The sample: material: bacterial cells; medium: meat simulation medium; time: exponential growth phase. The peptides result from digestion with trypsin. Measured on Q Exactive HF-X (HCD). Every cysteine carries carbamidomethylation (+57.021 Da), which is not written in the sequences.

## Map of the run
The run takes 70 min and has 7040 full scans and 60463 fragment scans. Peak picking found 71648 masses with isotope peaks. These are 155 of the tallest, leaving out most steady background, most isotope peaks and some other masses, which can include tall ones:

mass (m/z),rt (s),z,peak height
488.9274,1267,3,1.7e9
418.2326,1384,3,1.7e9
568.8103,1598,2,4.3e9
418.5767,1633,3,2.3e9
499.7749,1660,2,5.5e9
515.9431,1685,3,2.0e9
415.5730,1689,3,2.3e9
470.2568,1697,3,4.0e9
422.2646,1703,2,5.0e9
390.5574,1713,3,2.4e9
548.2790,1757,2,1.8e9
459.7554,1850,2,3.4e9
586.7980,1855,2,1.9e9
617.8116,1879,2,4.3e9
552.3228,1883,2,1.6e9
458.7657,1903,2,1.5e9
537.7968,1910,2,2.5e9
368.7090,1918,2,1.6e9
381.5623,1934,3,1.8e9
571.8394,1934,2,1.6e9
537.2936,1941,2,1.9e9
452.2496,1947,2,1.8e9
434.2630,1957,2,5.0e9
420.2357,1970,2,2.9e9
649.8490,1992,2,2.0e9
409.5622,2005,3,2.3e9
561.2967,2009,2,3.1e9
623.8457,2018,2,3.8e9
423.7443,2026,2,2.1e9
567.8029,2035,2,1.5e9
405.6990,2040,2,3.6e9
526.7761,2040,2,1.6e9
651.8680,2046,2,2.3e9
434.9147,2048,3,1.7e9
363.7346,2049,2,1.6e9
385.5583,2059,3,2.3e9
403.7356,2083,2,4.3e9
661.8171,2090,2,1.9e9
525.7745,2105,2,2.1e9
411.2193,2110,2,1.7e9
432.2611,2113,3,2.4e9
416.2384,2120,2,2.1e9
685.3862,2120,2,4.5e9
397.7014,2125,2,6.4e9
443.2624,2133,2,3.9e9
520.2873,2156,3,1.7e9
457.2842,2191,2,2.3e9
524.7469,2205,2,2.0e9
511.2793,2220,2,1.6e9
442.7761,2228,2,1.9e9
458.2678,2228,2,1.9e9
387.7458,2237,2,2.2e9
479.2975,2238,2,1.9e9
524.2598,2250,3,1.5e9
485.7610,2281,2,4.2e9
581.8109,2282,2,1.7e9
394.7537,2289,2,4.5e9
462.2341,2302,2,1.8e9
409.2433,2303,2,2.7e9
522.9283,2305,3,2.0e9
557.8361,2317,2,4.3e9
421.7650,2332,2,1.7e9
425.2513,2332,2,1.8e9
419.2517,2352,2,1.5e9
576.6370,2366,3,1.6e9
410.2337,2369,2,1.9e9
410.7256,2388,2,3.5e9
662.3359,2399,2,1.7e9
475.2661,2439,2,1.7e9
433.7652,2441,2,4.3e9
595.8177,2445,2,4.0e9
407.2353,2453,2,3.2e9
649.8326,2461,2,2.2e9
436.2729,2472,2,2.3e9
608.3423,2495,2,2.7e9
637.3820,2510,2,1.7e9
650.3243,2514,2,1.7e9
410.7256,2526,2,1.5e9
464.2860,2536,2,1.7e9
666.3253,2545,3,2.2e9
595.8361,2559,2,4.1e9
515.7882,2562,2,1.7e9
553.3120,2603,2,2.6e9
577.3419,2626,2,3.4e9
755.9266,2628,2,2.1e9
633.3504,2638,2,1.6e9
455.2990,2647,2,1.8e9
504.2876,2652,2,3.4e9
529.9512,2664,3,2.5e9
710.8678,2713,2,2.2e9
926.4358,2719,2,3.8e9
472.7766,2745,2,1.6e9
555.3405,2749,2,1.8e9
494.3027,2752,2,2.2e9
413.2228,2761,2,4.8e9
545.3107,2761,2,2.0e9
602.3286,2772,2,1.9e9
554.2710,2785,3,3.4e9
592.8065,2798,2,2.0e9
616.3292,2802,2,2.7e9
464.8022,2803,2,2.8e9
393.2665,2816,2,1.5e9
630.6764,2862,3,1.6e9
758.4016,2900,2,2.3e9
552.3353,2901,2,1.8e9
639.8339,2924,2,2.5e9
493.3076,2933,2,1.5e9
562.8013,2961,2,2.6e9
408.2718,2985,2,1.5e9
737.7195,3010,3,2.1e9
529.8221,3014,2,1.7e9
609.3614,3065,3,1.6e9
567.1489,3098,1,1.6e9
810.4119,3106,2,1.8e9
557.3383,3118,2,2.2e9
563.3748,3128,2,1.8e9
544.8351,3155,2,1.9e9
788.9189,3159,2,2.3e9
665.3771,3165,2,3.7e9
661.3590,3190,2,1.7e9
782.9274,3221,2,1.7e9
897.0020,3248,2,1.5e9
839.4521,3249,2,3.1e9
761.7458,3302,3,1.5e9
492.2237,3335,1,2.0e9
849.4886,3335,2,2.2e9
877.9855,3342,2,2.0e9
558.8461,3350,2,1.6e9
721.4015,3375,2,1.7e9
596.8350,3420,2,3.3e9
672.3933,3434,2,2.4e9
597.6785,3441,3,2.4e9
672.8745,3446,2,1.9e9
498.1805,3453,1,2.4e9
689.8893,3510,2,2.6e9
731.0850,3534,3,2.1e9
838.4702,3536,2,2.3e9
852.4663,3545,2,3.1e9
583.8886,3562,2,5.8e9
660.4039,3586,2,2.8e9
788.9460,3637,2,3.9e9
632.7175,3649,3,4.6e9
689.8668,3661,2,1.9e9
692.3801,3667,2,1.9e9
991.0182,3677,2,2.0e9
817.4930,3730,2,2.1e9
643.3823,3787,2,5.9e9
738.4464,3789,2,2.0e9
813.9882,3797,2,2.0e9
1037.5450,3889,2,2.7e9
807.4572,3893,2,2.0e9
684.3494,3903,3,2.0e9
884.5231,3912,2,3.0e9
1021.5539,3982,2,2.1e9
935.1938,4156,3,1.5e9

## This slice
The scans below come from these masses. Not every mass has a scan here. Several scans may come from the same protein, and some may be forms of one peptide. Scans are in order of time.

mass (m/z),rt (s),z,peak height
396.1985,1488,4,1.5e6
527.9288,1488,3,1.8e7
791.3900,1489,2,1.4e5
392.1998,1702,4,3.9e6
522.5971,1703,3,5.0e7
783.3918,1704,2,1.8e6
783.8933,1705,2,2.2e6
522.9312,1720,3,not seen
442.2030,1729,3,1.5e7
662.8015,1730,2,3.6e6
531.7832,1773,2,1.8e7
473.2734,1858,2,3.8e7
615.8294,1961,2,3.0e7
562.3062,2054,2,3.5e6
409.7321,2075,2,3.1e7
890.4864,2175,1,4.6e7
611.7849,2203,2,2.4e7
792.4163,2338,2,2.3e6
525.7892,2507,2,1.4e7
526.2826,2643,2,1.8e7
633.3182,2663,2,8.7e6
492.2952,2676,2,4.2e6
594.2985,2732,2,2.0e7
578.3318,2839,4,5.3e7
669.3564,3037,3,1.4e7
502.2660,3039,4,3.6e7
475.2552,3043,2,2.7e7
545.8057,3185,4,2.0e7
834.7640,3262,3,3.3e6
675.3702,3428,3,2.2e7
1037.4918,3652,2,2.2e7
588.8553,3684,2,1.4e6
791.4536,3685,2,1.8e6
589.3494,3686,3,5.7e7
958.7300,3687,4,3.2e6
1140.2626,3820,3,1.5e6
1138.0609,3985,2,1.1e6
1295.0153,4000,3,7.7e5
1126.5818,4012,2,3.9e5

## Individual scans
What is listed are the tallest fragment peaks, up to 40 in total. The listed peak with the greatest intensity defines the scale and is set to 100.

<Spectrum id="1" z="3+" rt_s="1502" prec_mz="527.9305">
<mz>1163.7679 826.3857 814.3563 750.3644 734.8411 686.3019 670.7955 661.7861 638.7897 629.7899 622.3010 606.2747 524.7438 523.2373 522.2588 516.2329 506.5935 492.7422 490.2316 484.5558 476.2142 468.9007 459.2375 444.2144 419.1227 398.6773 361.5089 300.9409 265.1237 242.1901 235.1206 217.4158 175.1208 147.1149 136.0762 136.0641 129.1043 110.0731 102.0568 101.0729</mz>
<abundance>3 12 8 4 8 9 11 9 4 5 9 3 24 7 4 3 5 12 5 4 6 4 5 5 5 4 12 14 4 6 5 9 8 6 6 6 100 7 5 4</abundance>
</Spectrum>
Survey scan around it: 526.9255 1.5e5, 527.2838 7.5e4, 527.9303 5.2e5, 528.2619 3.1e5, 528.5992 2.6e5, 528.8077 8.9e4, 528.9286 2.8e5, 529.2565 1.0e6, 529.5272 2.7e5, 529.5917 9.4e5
Peptide matches:
  LKEYPHQYSGGM[+15.9949]R, very high, 99%
Marked peaks:
175.1208  y1+
523.2373  y5+
686.3019  y6+
814.3563  y7+
476.2142  y8++
524.7438  y9++
606.2747  y10++
670.7955  y11++
734.8411  y12++
490.2316  y12+++
242.1901  b2+
459.2375  y5-CH4SO+
750.3644  y7-CH4SO+
398.6773  y7-H2O++
444.2144  y8-CH4SO++
492.7422  y9-CH4SO++
516.2329  y9-NH3++
661.7861  y11-H2O++
622.3010  b11-NH3++
506.5935  p-CH4SO+++
522.2588  p-NH3+++
101.0729  immonium Q
102.0568  immonium E
110.0731  immonium H
136.0762  immonium Y

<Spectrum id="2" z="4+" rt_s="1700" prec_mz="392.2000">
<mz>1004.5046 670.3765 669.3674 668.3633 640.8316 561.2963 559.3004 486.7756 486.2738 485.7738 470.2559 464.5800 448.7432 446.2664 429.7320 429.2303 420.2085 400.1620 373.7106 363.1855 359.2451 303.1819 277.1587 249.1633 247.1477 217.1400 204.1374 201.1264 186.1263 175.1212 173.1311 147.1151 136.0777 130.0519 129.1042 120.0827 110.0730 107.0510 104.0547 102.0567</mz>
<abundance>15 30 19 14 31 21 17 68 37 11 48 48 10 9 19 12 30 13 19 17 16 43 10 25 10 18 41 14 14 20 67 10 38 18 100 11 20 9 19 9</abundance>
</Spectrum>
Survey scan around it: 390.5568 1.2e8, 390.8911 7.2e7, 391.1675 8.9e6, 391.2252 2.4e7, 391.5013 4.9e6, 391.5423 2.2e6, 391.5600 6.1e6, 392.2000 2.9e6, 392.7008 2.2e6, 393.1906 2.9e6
Peptide matches:
  LKEYPHQYSGGMR, high, 90%
Marked peaks:
175.1212  y1+
363.1855  y3+
420.2085  y4+
448.7432  b7++
104.0547  immonium M
110.0730  immonium H
136.0777  immonium Y

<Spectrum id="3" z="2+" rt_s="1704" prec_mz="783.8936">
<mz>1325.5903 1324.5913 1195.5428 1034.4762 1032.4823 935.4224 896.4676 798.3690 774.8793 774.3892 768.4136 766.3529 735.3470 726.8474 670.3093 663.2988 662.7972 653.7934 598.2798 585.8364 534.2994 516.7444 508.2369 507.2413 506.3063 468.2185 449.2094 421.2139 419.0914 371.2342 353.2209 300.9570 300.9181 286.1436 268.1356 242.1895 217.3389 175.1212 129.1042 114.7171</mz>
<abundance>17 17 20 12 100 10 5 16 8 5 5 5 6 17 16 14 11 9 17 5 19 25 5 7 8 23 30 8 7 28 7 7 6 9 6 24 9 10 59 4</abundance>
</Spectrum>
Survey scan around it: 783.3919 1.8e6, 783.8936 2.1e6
Peptide matches:
  LKEYPHQYSGGMR isolated at M+1, very high, 99%
Marked peaks:
175.1212  y1+
507.2413  y5+
670.3093  y6+
798.3690  y7+
935.4224  y8+
468.2185  y8++
1032.4823  y9+
516.7444  y9++
1195.5428  y10+
598.2798  y10++
1324.5913  y11+
662.7972  y11++
726.8474  y12++
242.1895  b2+
371.2342  b3+
534.2994  b4+
768.4136  b6+
896.4676  b7+
653.7934  y11-H2O++
353.2209  b3-H2O+
506.3063  a4+
774.3892  p-H2O++
774.8793  p-NH3++
421.2139  int. KEY
663.2988  y11++ 13C
1325.5903  y11+ 13C

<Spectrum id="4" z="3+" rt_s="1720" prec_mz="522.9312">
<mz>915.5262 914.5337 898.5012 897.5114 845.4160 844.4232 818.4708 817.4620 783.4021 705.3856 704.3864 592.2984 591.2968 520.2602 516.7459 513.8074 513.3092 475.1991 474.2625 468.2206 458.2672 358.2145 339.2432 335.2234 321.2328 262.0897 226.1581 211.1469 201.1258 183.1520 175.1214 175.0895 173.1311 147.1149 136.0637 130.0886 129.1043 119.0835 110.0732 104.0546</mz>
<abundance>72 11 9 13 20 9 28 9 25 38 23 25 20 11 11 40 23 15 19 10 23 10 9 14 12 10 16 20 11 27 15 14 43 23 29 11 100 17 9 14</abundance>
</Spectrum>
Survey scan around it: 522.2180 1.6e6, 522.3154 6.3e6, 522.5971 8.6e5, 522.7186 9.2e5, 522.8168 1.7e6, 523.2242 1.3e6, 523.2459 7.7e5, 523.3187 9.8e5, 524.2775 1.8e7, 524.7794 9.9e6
Peptide matches:
  LKEYPHQYSGGMR isolated at M+1, low, 40%
  something unlisted, low, 60%
Marked peaks:
175.1214  y1+
516.7459  y9++
104.0546  immonium M
110.0732  immonium H

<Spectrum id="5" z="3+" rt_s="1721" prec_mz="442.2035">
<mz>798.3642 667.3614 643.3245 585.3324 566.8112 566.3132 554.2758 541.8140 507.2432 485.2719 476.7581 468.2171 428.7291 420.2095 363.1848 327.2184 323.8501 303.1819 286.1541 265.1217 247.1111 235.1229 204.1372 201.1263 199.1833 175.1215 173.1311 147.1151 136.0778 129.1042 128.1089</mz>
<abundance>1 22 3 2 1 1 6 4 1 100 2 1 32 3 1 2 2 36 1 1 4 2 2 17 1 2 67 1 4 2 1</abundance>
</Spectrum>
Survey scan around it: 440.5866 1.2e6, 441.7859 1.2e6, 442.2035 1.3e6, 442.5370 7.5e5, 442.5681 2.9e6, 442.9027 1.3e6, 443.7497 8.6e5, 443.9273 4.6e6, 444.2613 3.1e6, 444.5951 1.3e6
Relative to scan 2, the neutral mass is about 241.18 Da lighter. Shared peaks include that scan's y1+, y3+ and y4+.
Peptide matches:
  EYPHQYSGGMR, high, 90%
Marked peaks:
175.1215  y1+
363.1848  y3+
420.2095  y4+
507.2432  y5+
798.3642  y7+
468.2171  y8++
265.1217  a2+
136.0778  immonium Y

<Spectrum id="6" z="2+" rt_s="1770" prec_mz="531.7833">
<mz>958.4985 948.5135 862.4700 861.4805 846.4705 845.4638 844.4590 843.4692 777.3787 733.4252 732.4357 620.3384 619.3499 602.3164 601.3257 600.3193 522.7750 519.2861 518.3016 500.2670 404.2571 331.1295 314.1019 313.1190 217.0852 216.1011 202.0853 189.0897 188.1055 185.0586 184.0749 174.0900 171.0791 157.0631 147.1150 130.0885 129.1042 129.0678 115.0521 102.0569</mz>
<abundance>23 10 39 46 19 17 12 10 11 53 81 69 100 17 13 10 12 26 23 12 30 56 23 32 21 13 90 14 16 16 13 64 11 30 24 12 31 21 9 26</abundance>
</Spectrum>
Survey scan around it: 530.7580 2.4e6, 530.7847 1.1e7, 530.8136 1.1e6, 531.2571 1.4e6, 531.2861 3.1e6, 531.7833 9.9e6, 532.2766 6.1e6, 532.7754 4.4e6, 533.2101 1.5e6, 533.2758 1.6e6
Peptide matches:
  NSEITNGSIK, very high, 99%
Marked peaks:
147.1150  y1+
404.2571  y4+
518.3016  y5+
619.3499  y6+
732.4357  y7+
861.4805  y8+
948.5135  y9+
202.0853  b2+
331.1295  b3+
129.1042  y1-H2O+
130.0885  y1-NH3+
843.4692  y8-H2O+
844.4590  y8-NH3+
184.0749  b2-H2O+
185.0586  b2-NH3+
313.1190  b3-H2O+
314.1019  b3-NH3+
174.0900  a2+
522.7750  p-H2O++
188.1055  int. TN-CO
189.0897  int. SE-CO
216.1011  int. TN
217.0852  int. SE
102.0569  immonium E

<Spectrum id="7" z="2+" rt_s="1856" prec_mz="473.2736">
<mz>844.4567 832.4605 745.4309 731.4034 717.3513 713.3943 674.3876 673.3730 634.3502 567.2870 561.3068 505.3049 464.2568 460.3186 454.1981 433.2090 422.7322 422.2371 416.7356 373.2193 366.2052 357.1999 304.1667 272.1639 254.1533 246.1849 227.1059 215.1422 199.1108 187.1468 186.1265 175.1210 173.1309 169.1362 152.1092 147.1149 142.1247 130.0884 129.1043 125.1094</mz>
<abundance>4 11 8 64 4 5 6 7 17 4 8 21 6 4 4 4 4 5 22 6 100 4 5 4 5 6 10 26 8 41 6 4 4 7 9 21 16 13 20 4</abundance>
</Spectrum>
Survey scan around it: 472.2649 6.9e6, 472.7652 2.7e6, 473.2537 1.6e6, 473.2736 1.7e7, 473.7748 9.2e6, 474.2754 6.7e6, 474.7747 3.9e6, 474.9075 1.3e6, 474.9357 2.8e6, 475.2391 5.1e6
Peptide matches:
  LTPESGTLK, high, 90%
Marked peaks:
147.1149  y1+
505.3049  y5+
634.3502  y6+
731.4034  y7+
366.2052  y7++
832.4605  y8+
215.1422  b2+
129.1043  y1-H2O+
130.0884  y1-NH3+
713.3943  y7-H2O+
357.1999  y7-H2O++
567.2870  b6-H2O+
187.1468  a2+
199.1108  int. TP
227.1059  int. PE
254.1533  int. GTL-H2O
272.1639  int. GTL

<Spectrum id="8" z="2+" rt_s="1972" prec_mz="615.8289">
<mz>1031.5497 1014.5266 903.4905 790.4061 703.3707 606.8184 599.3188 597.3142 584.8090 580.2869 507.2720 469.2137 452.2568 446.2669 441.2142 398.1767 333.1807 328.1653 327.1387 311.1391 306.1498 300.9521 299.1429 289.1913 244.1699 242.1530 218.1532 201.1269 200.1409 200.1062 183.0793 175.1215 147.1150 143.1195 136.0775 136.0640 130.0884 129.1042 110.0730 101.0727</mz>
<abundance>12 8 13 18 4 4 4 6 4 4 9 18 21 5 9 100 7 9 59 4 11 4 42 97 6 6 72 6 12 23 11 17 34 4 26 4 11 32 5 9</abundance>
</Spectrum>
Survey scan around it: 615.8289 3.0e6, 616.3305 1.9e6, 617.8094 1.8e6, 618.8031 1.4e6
Peptide matches:
  AQQLSEQIDAK, very high, 99%
Marked peaks:
147.1150  y1+
218.1532  y2+
333.1807  y3+
446.2669  y4+
703.3707  y6+
790.4061  y7+
903.4905  y8+
1031.5497  y9+
200.1062  b2+
328.1653  b3+
129.1042  y1-H2O+
130.0884  y1-NH3+
200.1409  y2-H2O+
201.1269  y2-NH3+
1014.5266  y9-NH3+
507.2720  y9-H2O++
183.0793  b2-NH3+
311.1391  b3-NH3+
606.8184  p-H2O++
101.0727  immonium Q

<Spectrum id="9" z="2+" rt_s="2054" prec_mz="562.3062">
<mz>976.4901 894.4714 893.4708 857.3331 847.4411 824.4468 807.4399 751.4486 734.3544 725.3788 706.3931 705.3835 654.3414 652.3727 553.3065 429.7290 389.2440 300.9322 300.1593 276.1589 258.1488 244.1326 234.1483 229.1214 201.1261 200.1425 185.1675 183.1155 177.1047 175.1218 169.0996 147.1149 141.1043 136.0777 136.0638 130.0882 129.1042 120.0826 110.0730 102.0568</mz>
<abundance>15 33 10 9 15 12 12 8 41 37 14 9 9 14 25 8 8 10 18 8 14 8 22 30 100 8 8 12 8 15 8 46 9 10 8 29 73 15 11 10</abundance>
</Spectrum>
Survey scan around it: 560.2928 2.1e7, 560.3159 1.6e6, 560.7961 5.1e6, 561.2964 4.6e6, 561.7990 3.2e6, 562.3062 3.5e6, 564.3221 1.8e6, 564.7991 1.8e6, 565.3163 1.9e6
Peptide matches:
  IDRFSDIEK isolated at M+1, very high, 98%
Marked peaks:
147.1149  y1+
276.1589  y2+
389.2440  y3+
894.4714  y7+
229.1214  b2+
734.3544  b6+
847.4411  b7+
976.4901  b8+
129.1042  y1-H2O+
130.0882  y1-NH3+
258.1488  y2-H2O+
201.1261  a2+
102.0568  immonium E
120.0826  immonium F

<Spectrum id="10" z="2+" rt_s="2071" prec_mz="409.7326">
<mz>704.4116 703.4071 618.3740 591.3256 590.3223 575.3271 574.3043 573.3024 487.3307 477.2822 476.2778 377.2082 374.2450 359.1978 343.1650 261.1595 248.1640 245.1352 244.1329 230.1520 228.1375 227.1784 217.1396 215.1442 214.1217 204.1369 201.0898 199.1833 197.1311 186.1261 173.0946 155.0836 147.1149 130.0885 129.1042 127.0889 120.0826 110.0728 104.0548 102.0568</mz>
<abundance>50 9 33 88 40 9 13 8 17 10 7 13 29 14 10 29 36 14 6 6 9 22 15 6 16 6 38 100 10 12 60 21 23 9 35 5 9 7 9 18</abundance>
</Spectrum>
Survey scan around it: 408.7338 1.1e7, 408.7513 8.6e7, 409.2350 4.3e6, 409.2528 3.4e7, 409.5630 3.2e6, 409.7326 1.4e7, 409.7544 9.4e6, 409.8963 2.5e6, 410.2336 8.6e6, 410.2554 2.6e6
Peptide matches:
  AEMILNK, very high, 99%
Marked peaks:
147.1149  y1+
261.1595  y2+
374.2450  y3+
487.3307  y4+
618.3740  y5+
201.0898  b2+
129.1042  y1-H2O+
130.0885  y1-NH3+
244.1329  y2-NH3+
173.0946  a2+
102.0568  immonium E
104.0548  immonium M

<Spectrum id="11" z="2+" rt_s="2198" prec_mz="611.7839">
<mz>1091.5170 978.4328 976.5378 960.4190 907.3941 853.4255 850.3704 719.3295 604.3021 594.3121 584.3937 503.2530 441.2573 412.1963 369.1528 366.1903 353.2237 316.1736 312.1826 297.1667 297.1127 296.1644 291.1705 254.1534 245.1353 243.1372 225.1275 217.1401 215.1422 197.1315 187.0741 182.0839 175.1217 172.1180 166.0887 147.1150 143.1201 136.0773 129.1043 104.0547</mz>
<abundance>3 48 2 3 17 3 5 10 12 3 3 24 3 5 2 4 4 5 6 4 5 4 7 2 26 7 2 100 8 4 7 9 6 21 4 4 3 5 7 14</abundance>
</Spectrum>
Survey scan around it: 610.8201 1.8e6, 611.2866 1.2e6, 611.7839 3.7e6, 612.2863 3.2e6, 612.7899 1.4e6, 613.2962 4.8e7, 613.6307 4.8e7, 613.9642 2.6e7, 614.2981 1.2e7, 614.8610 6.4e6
Peptide matches:
  MIAGMDTPDSGK, very high, 99%
Marked peaks:
147.1150  y1+
291.1705  y3+
503.2530  y5+
604.3021  y6+
719.3295  y7+
850.3704  y8+
907.3941  y9+
978.4328  y10+
1091.5170  y11+
245.1353  b2+
316.1736  b3+
129.1043  y1-H2O+
960.4190  y10-H2O+
217.1401  a2+
104.0547  immonium M

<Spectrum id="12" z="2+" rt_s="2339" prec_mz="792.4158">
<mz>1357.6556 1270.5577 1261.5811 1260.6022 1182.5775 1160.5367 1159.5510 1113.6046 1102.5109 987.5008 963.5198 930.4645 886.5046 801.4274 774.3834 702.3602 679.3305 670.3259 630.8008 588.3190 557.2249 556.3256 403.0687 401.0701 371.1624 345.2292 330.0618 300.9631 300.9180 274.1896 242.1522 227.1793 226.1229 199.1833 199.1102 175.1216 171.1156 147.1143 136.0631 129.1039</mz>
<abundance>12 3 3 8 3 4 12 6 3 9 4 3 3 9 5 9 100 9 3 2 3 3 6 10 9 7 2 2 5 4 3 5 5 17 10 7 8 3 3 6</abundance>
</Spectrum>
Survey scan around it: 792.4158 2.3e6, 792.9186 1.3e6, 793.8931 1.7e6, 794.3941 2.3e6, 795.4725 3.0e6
Peptide matches:
  LIPTGDGEVNQDAVR, very high, 99%
Marked peaks:
175.1216  y1+
274.1896  y2+
345.2292  y3+
588.3190  y5+
702.3602  y6+
801.4274  y7+
930.4645  y8+
987.5008  y9+
1159.5510  y11+
1260.6022  y12+
630.8008  y12++
1357.6556  y13+
679.3305  y13++
227.1793  b2+
670.3259  y13-H2O++
199.1833  a2+
171.1156  int. AV
199.1102  int. PT
371.1624  int. PTGD
557.2249  int. PTGDGE

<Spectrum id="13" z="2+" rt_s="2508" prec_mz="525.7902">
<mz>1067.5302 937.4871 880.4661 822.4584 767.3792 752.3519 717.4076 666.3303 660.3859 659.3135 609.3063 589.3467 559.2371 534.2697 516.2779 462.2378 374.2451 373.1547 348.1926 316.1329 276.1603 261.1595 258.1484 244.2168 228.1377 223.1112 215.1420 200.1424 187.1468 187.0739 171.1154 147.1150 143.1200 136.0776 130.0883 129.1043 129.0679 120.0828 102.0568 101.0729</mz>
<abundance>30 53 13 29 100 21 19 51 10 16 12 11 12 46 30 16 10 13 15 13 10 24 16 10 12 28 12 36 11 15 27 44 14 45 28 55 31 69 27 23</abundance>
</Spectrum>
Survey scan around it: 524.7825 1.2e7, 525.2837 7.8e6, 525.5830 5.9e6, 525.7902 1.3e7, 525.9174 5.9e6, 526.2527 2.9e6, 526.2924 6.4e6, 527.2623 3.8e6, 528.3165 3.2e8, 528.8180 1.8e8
Peptide matches:
  IGITGFNGSGK, very high, 99%
Marked peaks:
147.1150  y1+
348.1926  y4+
462.2378  y5+
609.3063  y6+
666.3303  y7+
767.3792  y8+
880.4661  y9+
937.4871  y10+
171.1154  b2+
589.3467  b6+
129.1043  y1-H2O+
130.0883  y1-NH3+
223.1112  y5-NH3++
143.1200  a2+
187.1468  int. IT-CO
215.1420  int. IT
120.0828  immonium F

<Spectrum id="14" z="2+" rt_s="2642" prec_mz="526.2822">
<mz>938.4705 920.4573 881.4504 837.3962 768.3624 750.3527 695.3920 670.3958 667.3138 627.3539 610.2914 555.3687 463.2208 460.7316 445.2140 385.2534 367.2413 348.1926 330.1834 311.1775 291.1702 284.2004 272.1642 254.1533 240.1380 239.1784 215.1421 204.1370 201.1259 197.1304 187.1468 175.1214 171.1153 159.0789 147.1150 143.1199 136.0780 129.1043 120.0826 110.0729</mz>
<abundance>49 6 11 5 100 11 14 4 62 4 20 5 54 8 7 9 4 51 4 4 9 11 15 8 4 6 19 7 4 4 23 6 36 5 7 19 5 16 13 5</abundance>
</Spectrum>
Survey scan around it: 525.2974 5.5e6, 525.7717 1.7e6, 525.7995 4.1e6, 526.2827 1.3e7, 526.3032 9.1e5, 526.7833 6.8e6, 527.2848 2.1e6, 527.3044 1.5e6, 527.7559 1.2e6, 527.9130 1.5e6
Compared with scan 13, this peptide measures about 0.98 Da heavier. Recurring here: scan 13's b2+, y1+ and y4+. Moved by the same mass: scan 13's y5+ to 463.2208, y6+ to 610.2914, y7+ to 667.3138, y8+ to 768.3624, y9+ to 881.4504.
Peptide matches:
  IGITGFN[+0.9840]GSGK, very high, 99%
Marked peaks:
147.1150  y1+
204.1370  y2+
291.1702  y3+
348.1926  y4+
463.2208  y5+
610.2914  y6+
667.3138  y7+
768.3624  y8+
881.4504  y9+
938.4705  y10+
171.1153  b2+
284.2004  b3+
385.2534  b4+
129.1043  y1-H2O+
330.1834  y4-H2O+
445.2140  y5-H2O+
750.3527  y8-H2O+
920.4573  y10-H2O+
460.7316  y10-H2O++
367.2413  b4-H2O+
143.1199  a2+
159.0789  int. TG
187.1468  int. IT-CO
197.1304  int. IT-H2O
215.1421  int. IT
254.1533  int. GIT-H2O
272.1642  int. GIT
120.0826  immonium F

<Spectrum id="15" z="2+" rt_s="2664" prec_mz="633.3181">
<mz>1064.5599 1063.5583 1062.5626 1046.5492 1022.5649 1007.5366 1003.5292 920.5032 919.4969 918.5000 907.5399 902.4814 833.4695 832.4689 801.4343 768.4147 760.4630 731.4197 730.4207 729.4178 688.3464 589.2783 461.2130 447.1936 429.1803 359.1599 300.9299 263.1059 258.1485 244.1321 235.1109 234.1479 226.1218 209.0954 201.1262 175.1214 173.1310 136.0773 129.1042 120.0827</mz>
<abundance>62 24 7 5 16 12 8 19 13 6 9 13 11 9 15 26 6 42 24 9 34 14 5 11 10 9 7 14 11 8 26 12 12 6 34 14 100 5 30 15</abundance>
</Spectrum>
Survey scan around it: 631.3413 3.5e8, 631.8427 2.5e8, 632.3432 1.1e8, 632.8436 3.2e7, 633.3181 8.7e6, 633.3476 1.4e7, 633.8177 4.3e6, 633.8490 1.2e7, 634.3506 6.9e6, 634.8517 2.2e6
Peptide matches:
  DFTTIVQNGDR, very high, 99%
Marked peaks:
175.1214  y1+
461.2130  y4+
589.2783  y5+
688.3464  y6+
801.4343  y7+
902.4814  y8+
1003.5292  y9+
263.1059  b2+
447.1936  b4-H2O+
235.1109  a2+
120.0827  immonium F
Likely co-fragmented peptide: DKDFSVNIISK (2+, m/z 633.35): y2+ 234.1479, b2+ 244.1321, b3+ 359.1599, y7+ 760.4630, y8+ 907.5399, y9+ 1022.5649

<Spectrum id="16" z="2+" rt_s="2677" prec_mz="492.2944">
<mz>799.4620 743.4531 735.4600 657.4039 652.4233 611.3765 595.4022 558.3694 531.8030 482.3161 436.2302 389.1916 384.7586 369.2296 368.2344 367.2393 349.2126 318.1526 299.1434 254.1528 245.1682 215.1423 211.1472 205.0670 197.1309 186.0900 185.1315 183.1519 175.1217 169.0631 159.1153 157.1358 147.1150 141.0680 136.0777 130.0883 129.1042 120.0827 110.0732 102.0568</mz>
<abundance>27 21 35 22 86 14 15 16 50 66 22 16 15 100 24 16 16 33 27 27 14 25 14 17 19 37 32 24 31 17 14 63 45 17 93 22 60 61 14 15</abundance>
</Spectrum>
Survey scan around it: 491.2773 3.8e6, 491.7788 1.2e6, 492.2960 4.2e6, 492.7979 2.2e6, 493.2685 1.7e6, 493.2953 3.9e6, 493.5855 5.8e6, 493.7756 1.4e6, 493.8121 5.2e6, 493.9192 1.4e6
Peptide matches:
  AIM[+15.9949]GLLPPR, very high, 99%
Marked peaks:
175.1217  y1+
369.2296  y3+
482.3161  y4+
595.4022  y5+
652.4233  y6+
799.4620  y7+
185.1315  b2+
389.1916  b4+
735.4600  y7-CH4SO+
157.1358  a2+
318.1526  int. IM[+15.9949]G

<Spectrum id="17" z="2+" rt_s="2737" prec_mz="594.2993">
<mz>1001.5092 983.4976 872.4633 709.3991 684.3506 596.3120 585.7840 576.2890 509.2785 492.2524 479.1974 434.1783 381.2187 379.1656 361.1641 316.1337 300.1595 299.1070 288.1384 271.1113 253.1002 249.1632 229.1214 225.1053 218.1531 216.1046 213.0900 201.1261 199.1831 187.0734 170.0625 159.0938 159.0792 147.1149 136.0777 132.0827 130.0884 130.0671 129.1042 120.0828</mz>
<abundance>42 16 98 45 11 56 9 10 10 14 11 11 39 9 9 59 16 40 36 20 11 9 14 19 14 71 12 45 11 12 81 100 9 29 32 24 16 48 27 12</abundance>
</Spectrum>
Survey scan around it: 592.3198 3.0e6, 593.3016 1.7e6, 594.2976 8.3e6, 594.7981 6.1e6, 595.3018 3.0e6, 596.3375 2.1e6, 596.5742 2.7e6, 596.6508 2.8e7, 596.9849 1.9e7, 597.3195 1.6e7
Peptide matches:
  WEYLSQYAK, very high, 99%
Marked peaks:
147.1149  y1+
218.1531  y2+
381.2187  y3+
509.2785  y4+
596.3120  y5+
709.3991  y6+
872.4633  y7+
1001.5092  y8+
316.1337  b2+
479.1974  b3+
129.1042  y1-H2O+
130.0884  y1-NH3+
201.1261  y2-NH3+
492.2524  y4-NH3+
983.4976  y8-H2O+
288.1384  a2+
585.7840  p-NH3++
379.1656  int. SQY
136.0777  immonium Y
159.0938  immonium W

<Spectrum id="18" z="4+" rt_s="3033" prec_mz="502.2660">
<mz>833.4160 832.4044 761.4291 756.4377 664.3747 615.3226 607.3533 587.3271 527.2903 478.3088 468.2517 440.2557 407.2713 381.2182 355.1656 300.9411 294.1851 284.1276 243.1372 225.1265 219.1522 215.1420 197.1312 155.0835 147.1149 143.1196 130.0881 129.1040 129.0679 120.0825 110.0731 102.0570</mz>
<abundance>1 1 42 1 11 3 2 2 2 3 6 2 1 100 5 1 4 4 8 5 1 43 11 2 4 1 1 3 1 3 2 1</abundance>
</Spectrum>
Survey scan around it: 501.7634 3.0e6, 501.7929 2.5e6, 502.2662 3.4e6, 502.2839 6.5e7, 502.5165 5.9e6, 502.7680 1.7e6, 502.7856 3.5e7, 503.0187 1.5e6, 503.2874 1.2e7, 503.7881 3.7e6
Peptide matches:
  VSDTHFAATWLLHPDAPK, low, 60%
  something unlisted, low, 40%
Marked peaks:
147.1149  y1+
527.2903  y5+
130.0881  y1-NH3+
284.1276  b3-H2O+
110.0731  immonium H
120.0825  immonium F

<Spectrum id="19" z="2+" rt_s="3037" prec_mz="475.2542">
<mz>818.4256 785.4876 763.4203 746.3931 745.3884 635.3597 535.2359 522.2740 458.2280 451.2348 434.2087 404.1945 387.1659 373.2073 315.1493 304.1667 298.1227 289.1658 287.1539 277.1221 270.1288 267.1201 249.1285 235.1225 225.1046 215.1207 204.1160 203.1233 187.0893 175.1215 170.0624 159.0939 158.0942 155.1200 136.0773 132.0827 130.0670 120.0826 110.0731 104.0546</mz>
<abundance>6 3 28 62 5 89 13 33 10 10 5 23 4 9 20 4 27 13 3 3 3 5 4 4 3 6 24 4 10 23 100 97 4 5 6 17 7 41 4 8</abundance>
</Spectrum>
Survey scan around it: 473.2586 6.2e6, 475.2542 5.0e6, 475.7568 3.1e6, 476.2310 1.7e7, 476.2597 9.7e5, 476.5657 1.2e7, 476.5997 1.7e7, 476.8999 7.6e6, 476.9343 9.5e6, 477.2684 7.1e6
Peptide matches:
  WQLAFER, very high, 99%
Marked peaks:
175.1215  y1+
304.1667  y2+
451.2348  y3+
522.2740  y4+
635.3597  y5+
763.4203  y6+
315.1493  b2+
158.0942  y1-NH3+
434.2087  y3-NH3+
746.3931  y6-NH3+
373.2073  y6-H2O++
298.1227  b2-NH3+
287.1539  a2+
249.1285  int. FE-CO
277.1221  int. FE
120.0826  immonium F
159.0939  immonium W

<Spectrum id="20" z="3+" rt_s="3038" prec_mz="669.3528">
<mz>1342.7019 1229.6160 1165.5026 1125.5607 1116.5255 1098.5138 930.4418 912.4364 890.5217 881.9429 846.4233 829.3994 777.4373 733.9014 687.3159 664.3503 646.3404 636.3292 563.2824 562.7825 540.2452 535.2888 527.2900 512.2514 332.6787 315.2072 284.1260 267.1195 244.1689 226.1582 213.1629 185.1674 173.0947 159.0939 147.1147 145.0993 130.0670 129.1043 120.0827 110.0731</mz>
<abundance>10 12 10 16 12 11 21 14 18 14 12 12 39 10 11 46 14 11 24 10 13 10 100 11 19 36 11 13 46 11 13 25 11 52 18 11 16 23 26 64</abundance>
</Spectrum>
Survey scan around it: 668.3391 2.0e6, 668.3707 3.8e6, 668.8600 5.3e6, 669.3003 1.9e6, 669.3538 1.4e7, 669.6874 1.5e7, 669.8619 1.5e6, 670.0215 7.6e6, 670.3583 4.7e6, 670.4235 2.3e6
Peptide matches:
  VSDTHFAATWLLHPDAPK, very high, 99%
Marked peaks:
147.1147  y1+
244.1689  y2+
315.2072  y3+
527.2900  y5+
664.3503  y6+
332.6787  y6++
777.4373  y7+
890.5217  y8+
733.9014  y13++
636.3292  y17+++
540.2452  b5+
687.3159  b6+
829.3994  b8+
930.4418  b9+
1116.5255  b10+
1229.6160  b11+
1342.7019  b12+
846.4233  b15++
881.9429  b16++
129.1043  y1-H2O+
226.1582  y2-H2O+
646.3404  y6-H2O+
284.1260  b3-H2O+
912.4364  b9-H2O+
1098.5138  b10-H2O+
512.2514  a5+
145.0993  int. AT-CO
173.0947  int. AT
110.0731  immonium H
120.0827  immonium F
159.0939  immonium W

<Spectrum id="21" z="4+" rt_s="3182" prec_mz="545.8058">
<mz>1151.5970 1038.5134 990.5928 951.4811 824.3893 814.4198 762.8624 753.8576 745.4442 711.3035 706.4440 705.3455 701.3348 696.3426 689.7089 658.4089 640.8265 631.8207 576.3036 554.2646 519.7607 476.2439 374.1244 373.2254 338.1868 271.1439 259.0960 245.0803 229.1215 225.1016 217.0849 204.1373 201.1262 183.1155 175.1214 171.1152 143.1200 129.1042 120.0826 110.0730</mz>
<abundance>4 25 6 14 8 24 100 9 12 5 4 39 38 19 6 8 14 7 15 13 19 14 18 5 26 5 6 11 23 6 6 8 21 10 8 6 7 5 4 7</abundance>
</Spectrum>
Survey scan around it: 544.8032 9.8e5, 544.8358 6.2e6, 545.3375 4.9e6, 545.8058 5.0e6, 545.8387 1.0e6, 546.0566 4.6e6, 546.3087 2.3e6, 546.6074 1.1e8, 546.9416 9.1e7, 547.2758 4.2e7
Peptide matches:
  LGIEDIHQSISELSGGQLKR, high, 90%
Marked peaks:
175.1214  y1+
658.4089  y6+
745.4442  y7+
373.2254  y7++
689.7089  y19+++
171.1152  b2+
143.1200  a2+
110.0730  immonium H
Likely co-fragmented peptide: IDEEISHIFSEYR (3+, m/z 546.61): b2+ 229.1215, y2+ 338.1868, y4+ 554.2646, y5+ 701.3348, y6+ 814.4198, b7+ 824.3893, y7+ 951.4811, y8+ 1038.5134, y9+ 1151.5970

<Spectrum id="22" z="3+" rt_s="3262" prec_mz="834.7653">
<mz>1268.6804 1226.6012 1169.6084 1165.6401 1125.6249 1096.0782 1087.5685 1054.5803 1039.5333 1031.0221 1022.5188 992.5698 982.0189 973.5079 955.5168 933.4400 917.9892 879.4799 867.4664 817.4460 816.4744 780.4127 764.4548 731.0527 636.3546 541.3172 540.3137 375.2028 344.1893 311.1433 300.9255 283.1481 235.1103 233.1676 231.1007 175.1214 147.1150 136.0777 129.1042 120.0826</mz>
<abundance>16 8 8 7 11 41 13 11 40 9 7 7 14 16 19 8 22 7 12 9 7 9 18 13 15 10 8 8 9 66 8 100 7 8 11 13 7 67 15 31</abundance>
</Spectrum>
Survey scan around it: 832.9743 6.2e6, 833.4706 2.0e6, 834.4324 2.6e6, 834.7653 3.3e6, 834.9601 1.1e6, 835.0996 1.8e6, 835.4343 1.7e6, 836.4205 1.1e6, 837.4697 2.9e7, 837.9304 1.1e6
Peptide matches:
  YFLDQTTNHIFELDKGQLYR isolated at M+1, very high, 99%
Marked peaks:
175.1214  y1+
636.3546  y5+
764.4548  y6+
879.4799  y7+
992.5698  y8+
1268.6804  y10+
867.4664  y14++
917.9892  y15++
982.0189  y16++
1039.5333  y17++
1096.0782  y18++
731.0527  y18+++
1169.6084  y19++
311.1433  b2+
973.5079  y16-NH3++
1031.0221  y17-NH3++
1087.5685  y18-NH3++
283.1481  a2+
120.0826  immonium F
136.0777  immonium Y

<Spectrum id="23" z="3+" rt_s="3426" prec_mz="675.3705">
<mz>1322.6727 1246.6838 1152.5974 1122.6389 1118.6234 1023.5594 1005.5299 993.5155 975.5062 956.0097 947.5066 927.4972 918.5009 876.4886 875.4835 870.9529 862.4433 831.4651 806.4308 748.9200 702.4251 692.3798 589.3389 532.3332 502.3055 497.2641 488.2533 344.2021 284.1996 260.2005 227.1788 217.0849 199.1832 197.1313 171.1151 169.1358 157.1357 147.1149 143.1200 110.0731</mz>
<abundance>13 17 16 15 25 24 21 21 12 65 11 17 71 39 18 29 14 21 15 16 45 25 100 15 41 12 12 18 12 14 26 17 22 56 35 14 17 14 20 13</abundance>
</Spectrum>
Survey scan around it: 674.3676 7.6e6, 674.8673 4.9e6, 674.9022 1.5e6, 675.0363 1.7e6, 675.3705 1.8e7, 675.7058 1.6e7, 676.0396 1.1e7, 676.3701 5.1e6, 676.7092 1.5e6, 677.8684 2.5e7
Against scan 21, this peptide measures about 156.10 Da lighter. Recurring here: scan 21's b2+. Moved by the same mass: scan 21's y6+ to 502.3055 (y5+ here), y7+ to 589.3389 (y6+ here).
Peptide matches:
  LGIEDIHQSISELSGGQLK, very high, 99%
Marked peaks:
147.1149  y1+
260.2005  y2+
502.3055  y5+
589.3389  y6+
702.4251  y7+
831.4651  y8+
918.5009  y9+
1118.6234  y11+
1246.6838  y12+
692.3798  y13++
748.9200  y14++
806.4308  y15++
870.9529  y16++
927.4972  y17++
956.0097  y18++
171.1151  b2+
284.1996  b3+
993.5155  b9+
497.2641  b9++
1322.6727  b12+
862.4433  y16-NH3++
975.5062  b9-H2O+
488.2533  b9-H2O++
143.1200  a2+
217.0849  int. SE
110.0731  immonium H

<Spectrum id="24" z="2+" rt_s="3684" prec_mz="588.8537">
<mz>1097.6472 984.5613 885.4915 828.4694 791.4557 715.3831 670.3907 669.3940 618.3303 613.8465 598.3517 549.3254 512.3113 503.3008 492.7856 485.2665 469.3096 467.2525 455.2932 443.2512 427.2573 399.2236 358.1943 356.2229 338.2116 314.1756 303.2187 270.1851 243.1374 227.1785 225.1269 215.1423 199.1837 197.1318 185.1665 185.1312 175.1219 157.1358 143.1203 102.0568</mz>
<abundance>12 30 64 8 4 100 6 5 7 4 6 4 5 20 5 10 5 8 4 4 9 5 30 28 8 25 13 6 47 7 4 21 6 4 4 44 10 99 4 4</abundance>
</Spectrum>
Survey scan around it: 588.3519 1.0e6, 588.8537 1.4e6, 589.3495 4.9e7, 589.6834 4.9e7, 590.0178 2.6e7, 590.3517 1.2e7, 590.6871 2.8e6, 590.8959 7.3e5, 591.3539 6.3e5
Peptide matches: no peptide assigned

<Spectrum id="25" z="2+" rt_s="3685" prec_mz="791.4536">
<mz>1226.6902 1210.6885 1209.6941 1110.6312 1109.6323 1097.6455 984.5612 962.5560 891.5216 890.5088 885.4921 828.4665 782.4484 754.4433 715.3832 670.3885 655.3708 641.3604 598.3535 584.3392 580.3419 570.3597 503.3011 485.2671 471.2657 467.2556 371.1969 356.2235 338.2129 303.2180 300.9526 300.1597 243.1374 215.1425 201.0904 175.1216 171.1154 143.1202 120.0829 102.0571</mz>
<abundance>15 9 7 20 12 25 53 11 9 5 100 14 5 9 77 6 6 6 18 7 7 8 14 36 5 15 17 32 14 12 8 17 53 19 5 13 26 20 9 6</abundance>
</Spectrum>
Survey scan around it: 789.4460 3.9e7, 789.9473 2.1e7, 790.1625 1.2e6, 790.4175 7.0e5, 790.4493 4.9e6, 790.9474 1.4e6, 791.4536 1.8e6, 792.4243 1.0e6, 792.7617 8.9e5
Peptide matches:
  ELLELVGIPDAEKR, very high, 99%
Marked peaks:
175.1216  y1+
303.2180  y2+
503.3011  y4+
715.3832  y6+
828.4665  y7+
885.4921  y8+
984.5612  y9+
1097.6455  y10+
1226.6902  y11+
670.3885  y12++
243.1374  b2+
356.2235  b3+
485.2671  b4+
598.3535  b5+
754.4433  b7+
338.2129  b3-H2O+
467.2556  b4-H2O+
580.3419  b5-H2O+
102.0571  a1+
215.1425  a2+
570.3597  a5+
782.4484  p-H2O++
143.1202  int. GI-CO
171.1154  int. GI
201.0904  int. AE

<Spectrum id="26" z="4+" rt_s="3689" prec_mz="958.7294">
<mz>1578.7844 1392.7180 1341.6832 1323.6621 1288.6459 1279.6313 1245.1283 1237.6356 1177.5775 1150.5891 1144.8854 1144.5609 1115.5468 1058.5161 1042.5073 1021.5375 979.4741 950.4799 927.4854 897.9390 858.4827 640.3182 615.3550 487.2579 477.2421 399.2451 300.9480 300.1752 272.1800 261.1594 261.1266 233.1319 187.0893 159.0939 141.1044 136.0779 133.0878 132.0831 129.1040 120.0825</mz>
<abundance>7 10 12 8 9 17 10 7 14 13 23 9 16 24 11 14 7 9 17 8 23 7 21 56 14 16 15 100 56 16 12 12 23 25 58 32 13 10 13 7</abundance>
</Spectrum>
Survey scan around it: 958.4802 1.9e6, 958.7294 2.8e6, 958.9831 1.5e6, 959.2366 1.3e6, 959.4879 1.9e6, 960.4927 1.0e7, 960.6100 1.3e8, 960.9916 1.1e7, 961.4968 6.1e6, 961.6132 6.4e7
Peptide matches:
  LWVFNQDHTISPYLGTYSEWLEEYGSVKPENK isolated at M+2, high, 90%
Marked peaks:
261.1594  y2+
487.2579  y4+
615.3550  y5+
858.4827  y8+
1021.5375  y9+
1150.5891  y10+
1279.6313  y11+
640.3182  y11++
1392.7180  y12+
1578.7844  y13+
897.9390  y15++
979.4741  y16++
1058.5161  y18++
1245.1283  y21++
1288.6459  y22++
1144.5609  y29+++
1177.5775  y30+++
300.1752  b2+
399.2451  b3+
1341.6832  b11+
129.1040  y1-H2O+
187.0893  y3-NH3++
1323.6621  b11-H2O+
272.1800  a2+
233.1319  int. PY-CO
261.1266  int. PY
120.0825  immonium F
136.0779  immonium Y
159.0939  immonium W
1144.8854  y29+++ 13C

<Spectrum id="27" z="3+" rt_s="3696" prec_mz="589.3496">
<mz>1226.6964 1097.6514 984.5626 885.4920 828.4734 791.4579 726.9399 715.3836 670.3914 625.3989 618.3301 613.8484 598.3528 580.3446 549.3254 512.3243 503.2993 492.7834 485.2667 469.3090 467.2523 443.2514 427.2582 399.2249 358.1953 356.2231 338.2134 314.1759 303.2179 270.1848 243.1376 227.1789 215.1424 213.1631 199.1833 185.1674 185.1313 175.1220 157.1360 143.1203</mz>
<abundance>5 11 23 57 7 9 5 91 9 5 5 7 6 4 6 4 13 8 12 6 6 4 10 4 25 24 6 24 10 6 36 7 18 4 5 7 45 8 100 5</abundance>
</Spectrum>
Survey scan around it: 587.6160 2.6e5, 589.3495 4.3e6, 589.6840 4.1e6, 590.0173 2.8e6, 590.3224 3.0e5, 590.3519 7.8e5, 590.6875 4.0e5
Relative to scan 25, this peptide measures about 184.13 Da heavier. The peaks in common include scan 25's y4+, y6+, y7+, y8+, y9+, y10+, y11+ and y12++.
Peptide matches:
  AIELLELVGIPDAEKR, very high, 99%
Marked peaks:
175.1220  y1+
303.2179  y2+
503.2993  y4+
618.3301  y5+
715.3836  y6+
358.1953  y6++
828.4734  y7+
885.4920  y8+
443.2514  y8++
984.5626  y9+
492.7834  y9++
1097.6514  y10+
549.3254  y10++
1226.6964  y11+
613.8484  y11++
670.3914  y12++
726.9399  y13++
791.4579  y14++
185.1313  b2+
314.1759  b3+
427.2582  b4+
157.1360  a2+
185.1674  int. LV-CO
199.1833  int. LL-CO
213.1631  int. LV
215.1424  int. IE-CO
227.1789  int. LL
243.1376  int. IE
270.1848  int. LVG
338.2134  int. IEL-H2O
356.2231  int. IEL
469.3090  int. IELL
485.2667  int. ELLE

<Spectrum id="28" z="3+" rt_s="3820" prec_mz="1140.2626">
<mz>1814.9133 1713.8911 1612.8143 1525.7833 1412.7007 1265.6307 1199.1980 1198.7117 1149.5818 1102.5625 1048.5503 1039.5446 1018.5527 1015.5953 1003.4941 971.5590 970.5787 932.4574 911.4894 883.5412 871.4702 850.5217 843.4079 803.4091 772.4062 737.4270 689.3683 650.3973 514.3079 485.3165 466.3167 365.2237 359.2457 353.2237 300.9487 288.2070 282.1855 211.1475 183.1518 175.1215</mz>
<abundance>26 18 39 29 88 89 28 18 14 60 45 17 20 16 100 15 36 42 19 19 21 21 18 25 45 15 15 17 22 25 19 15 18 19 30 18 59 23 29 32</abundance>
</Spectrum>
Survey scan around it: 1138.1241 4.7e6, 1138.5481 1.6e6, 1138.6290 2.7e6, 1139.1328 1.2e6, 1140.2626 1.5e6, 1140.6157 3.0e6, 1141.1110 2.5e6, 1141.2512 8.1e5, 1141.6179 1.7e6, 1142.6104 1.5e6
Peptide matches:
  IHYLQQQPVM[+15.9949]DDSLTIIQQMFVGNSPELR isolated at M+2, moderate, 75%
  IHYLQQQPVMDDSLTIIQQM[+15.9949]FVGNSPELR isolated at M+2, very low, 10%
  something unlisted, very low, 15%
These differ only in where the modification sits.
Marked peaks, taking the likeliest candidate:
175.1215  y1+
288.2070  y2+
514.3079  y4+
772.4062  y7+
871.4702  y8+
1018.5527  y9+
1149.5818  y10+
911.4894  b7+
1612.8143  b28-H2O++

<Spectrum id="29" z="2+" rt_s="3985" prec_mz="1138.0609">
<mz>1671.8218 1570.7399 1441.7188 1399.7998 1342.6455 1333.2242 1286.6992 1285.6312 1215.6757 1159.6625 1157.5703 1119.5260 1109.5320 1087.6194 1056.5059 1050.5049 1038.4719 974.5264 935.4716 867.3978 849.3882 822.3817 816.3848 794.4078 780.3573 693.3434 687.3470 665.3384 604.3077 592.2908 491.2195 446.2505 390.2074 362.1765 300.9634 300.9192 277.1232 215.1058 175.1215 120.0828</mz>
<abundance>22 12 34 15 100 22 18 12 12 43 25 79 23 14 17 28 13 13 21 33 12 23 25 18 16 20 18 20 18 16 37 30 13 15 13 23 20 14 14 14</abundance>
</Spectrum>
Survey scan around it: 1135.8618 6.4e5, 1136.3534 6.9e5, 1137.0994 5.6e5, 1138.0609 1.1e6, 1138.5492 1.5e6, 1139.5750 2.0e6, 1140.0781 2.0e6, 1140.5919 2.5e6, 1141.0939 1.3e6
Peptide matches:
  DVFELTEVGQTFDETELFR, very high, 99%
Marked peaks:
175.1215  y1+
794.4078  y6+
1056.5059  y8+
1157.5703  y9+
1285.6312  y10+
1342.6455  y11+
1441.7188  y12+
1570.7399  y13+
1671.8218  y14+
215.1058  b2+
362.1765  b3+
491.2195  b4+
604.3077  b5+
687.3470  b6-H2O+
816.3848  b7-H2O+
277.1232  int. FE
390.2074  int. FEL
120.0828  immonium F

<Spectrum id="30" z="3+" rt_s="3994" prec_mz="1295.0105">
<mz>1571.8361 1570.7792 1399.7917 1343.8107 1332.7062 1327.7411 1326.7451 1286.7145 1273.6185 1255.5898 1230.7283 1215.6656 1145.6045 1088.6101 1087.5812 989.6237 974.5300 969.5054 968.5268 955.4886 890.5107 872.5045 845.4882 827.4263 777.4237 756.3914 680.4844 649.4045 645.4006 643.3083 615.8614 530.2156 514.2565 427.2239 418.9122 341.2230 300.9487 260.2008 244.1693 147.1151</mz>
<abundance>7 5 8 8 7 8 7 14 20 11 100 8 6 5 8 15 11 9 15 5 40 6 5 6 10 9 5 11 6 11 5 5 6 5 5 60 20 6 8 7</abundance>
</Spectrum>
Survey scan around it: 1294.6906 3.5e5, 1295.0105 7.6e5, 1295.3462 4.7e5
Peptide matches:
  HPYTWGLISSMPSLESSTESLYAIPGSPPDLLIPPK isolated at M+2, low, 60%
  something unlisted, low, 40%
Marked peaks:
147.1151  y1+
244.1693  y2+
341.2230  y3+
680.4844  y6+
989.6237  y9+
1230.7283  y12+
615.8614  y12++
1343.8107  y13+
1273.6185  b11+
1570.7792  b14+
427.2239  int. PSLE
514.2565  int. PSLES
649.4045  int. PPDLLI

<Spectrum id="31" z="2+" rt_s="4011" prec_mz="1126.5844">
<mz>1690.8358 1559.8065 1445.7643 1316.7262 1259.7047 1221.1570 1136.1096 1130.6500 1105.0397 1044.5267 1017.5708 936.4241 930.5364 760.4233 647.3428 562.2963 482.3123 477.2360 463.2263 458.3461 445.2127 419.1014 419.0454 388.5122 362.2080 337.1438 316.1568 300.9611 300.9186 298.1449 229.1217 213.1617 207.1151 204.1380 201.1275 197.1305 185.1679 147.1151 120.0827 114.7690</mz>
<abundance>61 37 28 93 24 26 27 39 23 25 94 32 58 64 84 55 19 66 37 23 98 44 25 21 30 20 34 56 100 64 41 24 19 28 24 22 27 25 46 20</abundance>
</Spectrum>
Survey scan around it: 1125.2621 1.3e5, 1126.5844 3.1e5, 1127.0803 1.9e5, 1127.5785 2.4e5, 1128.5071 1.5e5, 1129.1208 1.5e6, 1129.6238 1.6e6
Peptide matches:
  DLSFVMNEGEISGLLGIN[+0.9840]GTGK, high, 90%
Marked peaks:
147.1151  y1+
204.1380  y2+
362.2080  y4+
477.2360  y5+
647.3428  y7+
760.4233  y8+
930.5364  y10+
1017.5708  y11+
1130.6500  y12+
1259.7047  y13+
1316.7262  y14+
1445.7643  y15+
1559.8065  y16+
1690.8358  y17+
229.1217  b2+
316.1568  b3+
463.2263  b4+
562.2963  b5+
936.4241  b8+
298.1449  b3-H2O+
445.2127  b4-H2O+
201.1275  a2+
120.0827  immonium F

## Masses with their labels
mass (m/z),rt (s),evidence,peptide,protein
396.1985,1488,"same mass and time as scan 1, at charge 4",LKEYPHQYSGGM[+15.9949]R,oppD
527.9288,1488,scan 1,LKEYPHQYSGGM[+15.9949]R,oppD
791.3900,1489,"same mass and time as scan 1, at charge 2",LKEYPHQYSGGM[+15.9949]R,oppD
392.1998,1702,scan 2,LKEYPHQYSGGMR,oppD
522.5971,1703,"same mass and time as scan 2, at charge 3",LKEYPHQYSGGMR,oppD
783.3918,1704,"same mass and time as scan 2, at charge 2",LKEYPHQYSGGMR,oppD
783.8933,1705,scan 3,LKEYPHQYSGGMR isolated at M+1,oppD
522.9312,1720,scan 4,LKEYPHQYSGGMR isolated at M+1 (only a guess),"oppD, if the peptide is right"
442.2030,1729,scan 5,EYPHQYSGGMR,oppD
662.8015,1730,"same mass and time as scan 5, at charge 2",EYPHQYSGGMR,oppD
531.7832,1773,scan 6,NSEITNGSIK,oppD
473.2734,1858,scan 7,LTPESGTLK,ABC transporter ATP-binding protein (A0A1D2LAS6)
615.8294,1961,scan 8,AQQLSEQIDAK,ABC transporter ATP-binding protein (A0A1D2LAS6)
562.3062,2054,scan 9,IDRFSDIEK isolated at M+1,ABC transporter ATP-binding protein (A0A1D2LAS6)
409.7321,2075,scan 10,AEMILNK,ABC transporter ATP-binding protein (A0A1D2LAS6)
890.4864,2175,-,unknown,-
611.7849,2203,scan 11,MIAGMDTPDSGK,ABC transporter ATP-binding protein (A0A1D2LAS6)
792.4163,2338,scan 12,LIPTGDGEVNQDAVR,Glycoside hydrolase family 1 protein (A0A1D2L4U3)
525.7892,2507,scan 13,IGITGFNGSGK,ABC transporter ATP-binding protein (A0A1D2LAS6)
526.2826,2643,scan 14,IGITGFN[+0.9840]GSGK,ABC transporter ATP-binding protein (A0A1D2LAS6)
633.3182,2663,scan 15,DFTTIVQNGDR,ABC transporter ATP-binding protein (A0A1D2LAS6)
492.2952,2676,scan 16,AIM[+15.9949]GLLPPR,oppD
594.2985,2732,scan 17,WEYLSQYAK,ABC transporter ATP-binding protein (A0A1D2LAS6)
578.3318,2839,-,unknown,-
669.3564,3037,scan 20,VSDTHFAATWLLHPDAPK,oppD
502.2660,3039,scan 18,VSDTHFAATWLLHPDAPK (uncertain),"oppD, if the peptide is right"
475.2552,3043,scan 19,WQLAFER,ABC transporter ATP-binding protein (A0A1D2LAS6)
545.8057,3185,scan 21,LGIEDIHQSISELSGGQLKR,ABC transporter ATP-binding protein (A0A1D2LAS6)
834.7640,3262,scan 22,YFLDQTTNHIFELDKGQLYR isolated at M+1,ABC transporter ATP-binding protein (A0A1D2LAS6)
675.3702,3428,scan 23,LGIEDIHQSISELSGGQLK,ABC transporter ATP-binding protein (A0A1D2LAS6)
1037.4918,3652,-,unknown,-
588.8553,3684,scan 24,unknown,-
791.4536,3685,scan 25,ELLELVGIPDAEKR,oppD
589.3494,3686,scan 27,AIELLELVGIPDAEKR,oppD
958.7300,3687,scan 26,LWVFNQDHTISPYLGTYSEWLEEYGSVKPENK isolated at M+2,ABC transporter ATP-binding protein (A0A1D2LAS6)
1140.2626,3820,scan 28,IHYLQQQPVM[+15.9949]DDSLTIIQQMFVGNSPELR isolated at M+2 (site uncertain),ABC transporter ATP-binding protein (A0A1D2LAS6)
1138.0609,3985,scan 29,DVFELTEVGQTFDETELFR,ABC transporter ATP-binding protein (A0A1D2LAS6)
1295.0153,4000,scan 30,HPYTWGLISSMPSLESSTESLYAIPGSPPDLLIPPK isolated at M+2 (uncertain),"oppD, if the peptide is right"
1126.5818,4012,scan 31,DLSFVMNEGEISGLLGIN[+0.9840]GTGK,ABC transporter ATP-binding protein (A0A1D2LAS6)

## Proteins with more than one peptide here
- Scans 1, 2, 3, 5, 6, 16, 20, 25 and 27: 7 peptides of ABC transporter ATP-binding protein (oppD, A0A1D2K3E4). These scans cover residues 55-73, 135-163 and 311-328 of its 351 residues. Scans 4, 18 and 30 may belong here too.
- Scans 7, 8, 9, 10, 11, 13, 14, 15, 17, 19, 21, 22, 23, 26, 28, 29 and 31: 16 peptides of ABC transporter ATP-binding protein (BTBSAS_140015, A0A1D2LAS6). These scans cover residues 21-42, 48-59, 68-96, 117-123, 140-166, 216-235, 287-295, 318-358, 369-377, 508-539, 602-612 and 623-631 of its 632 residues.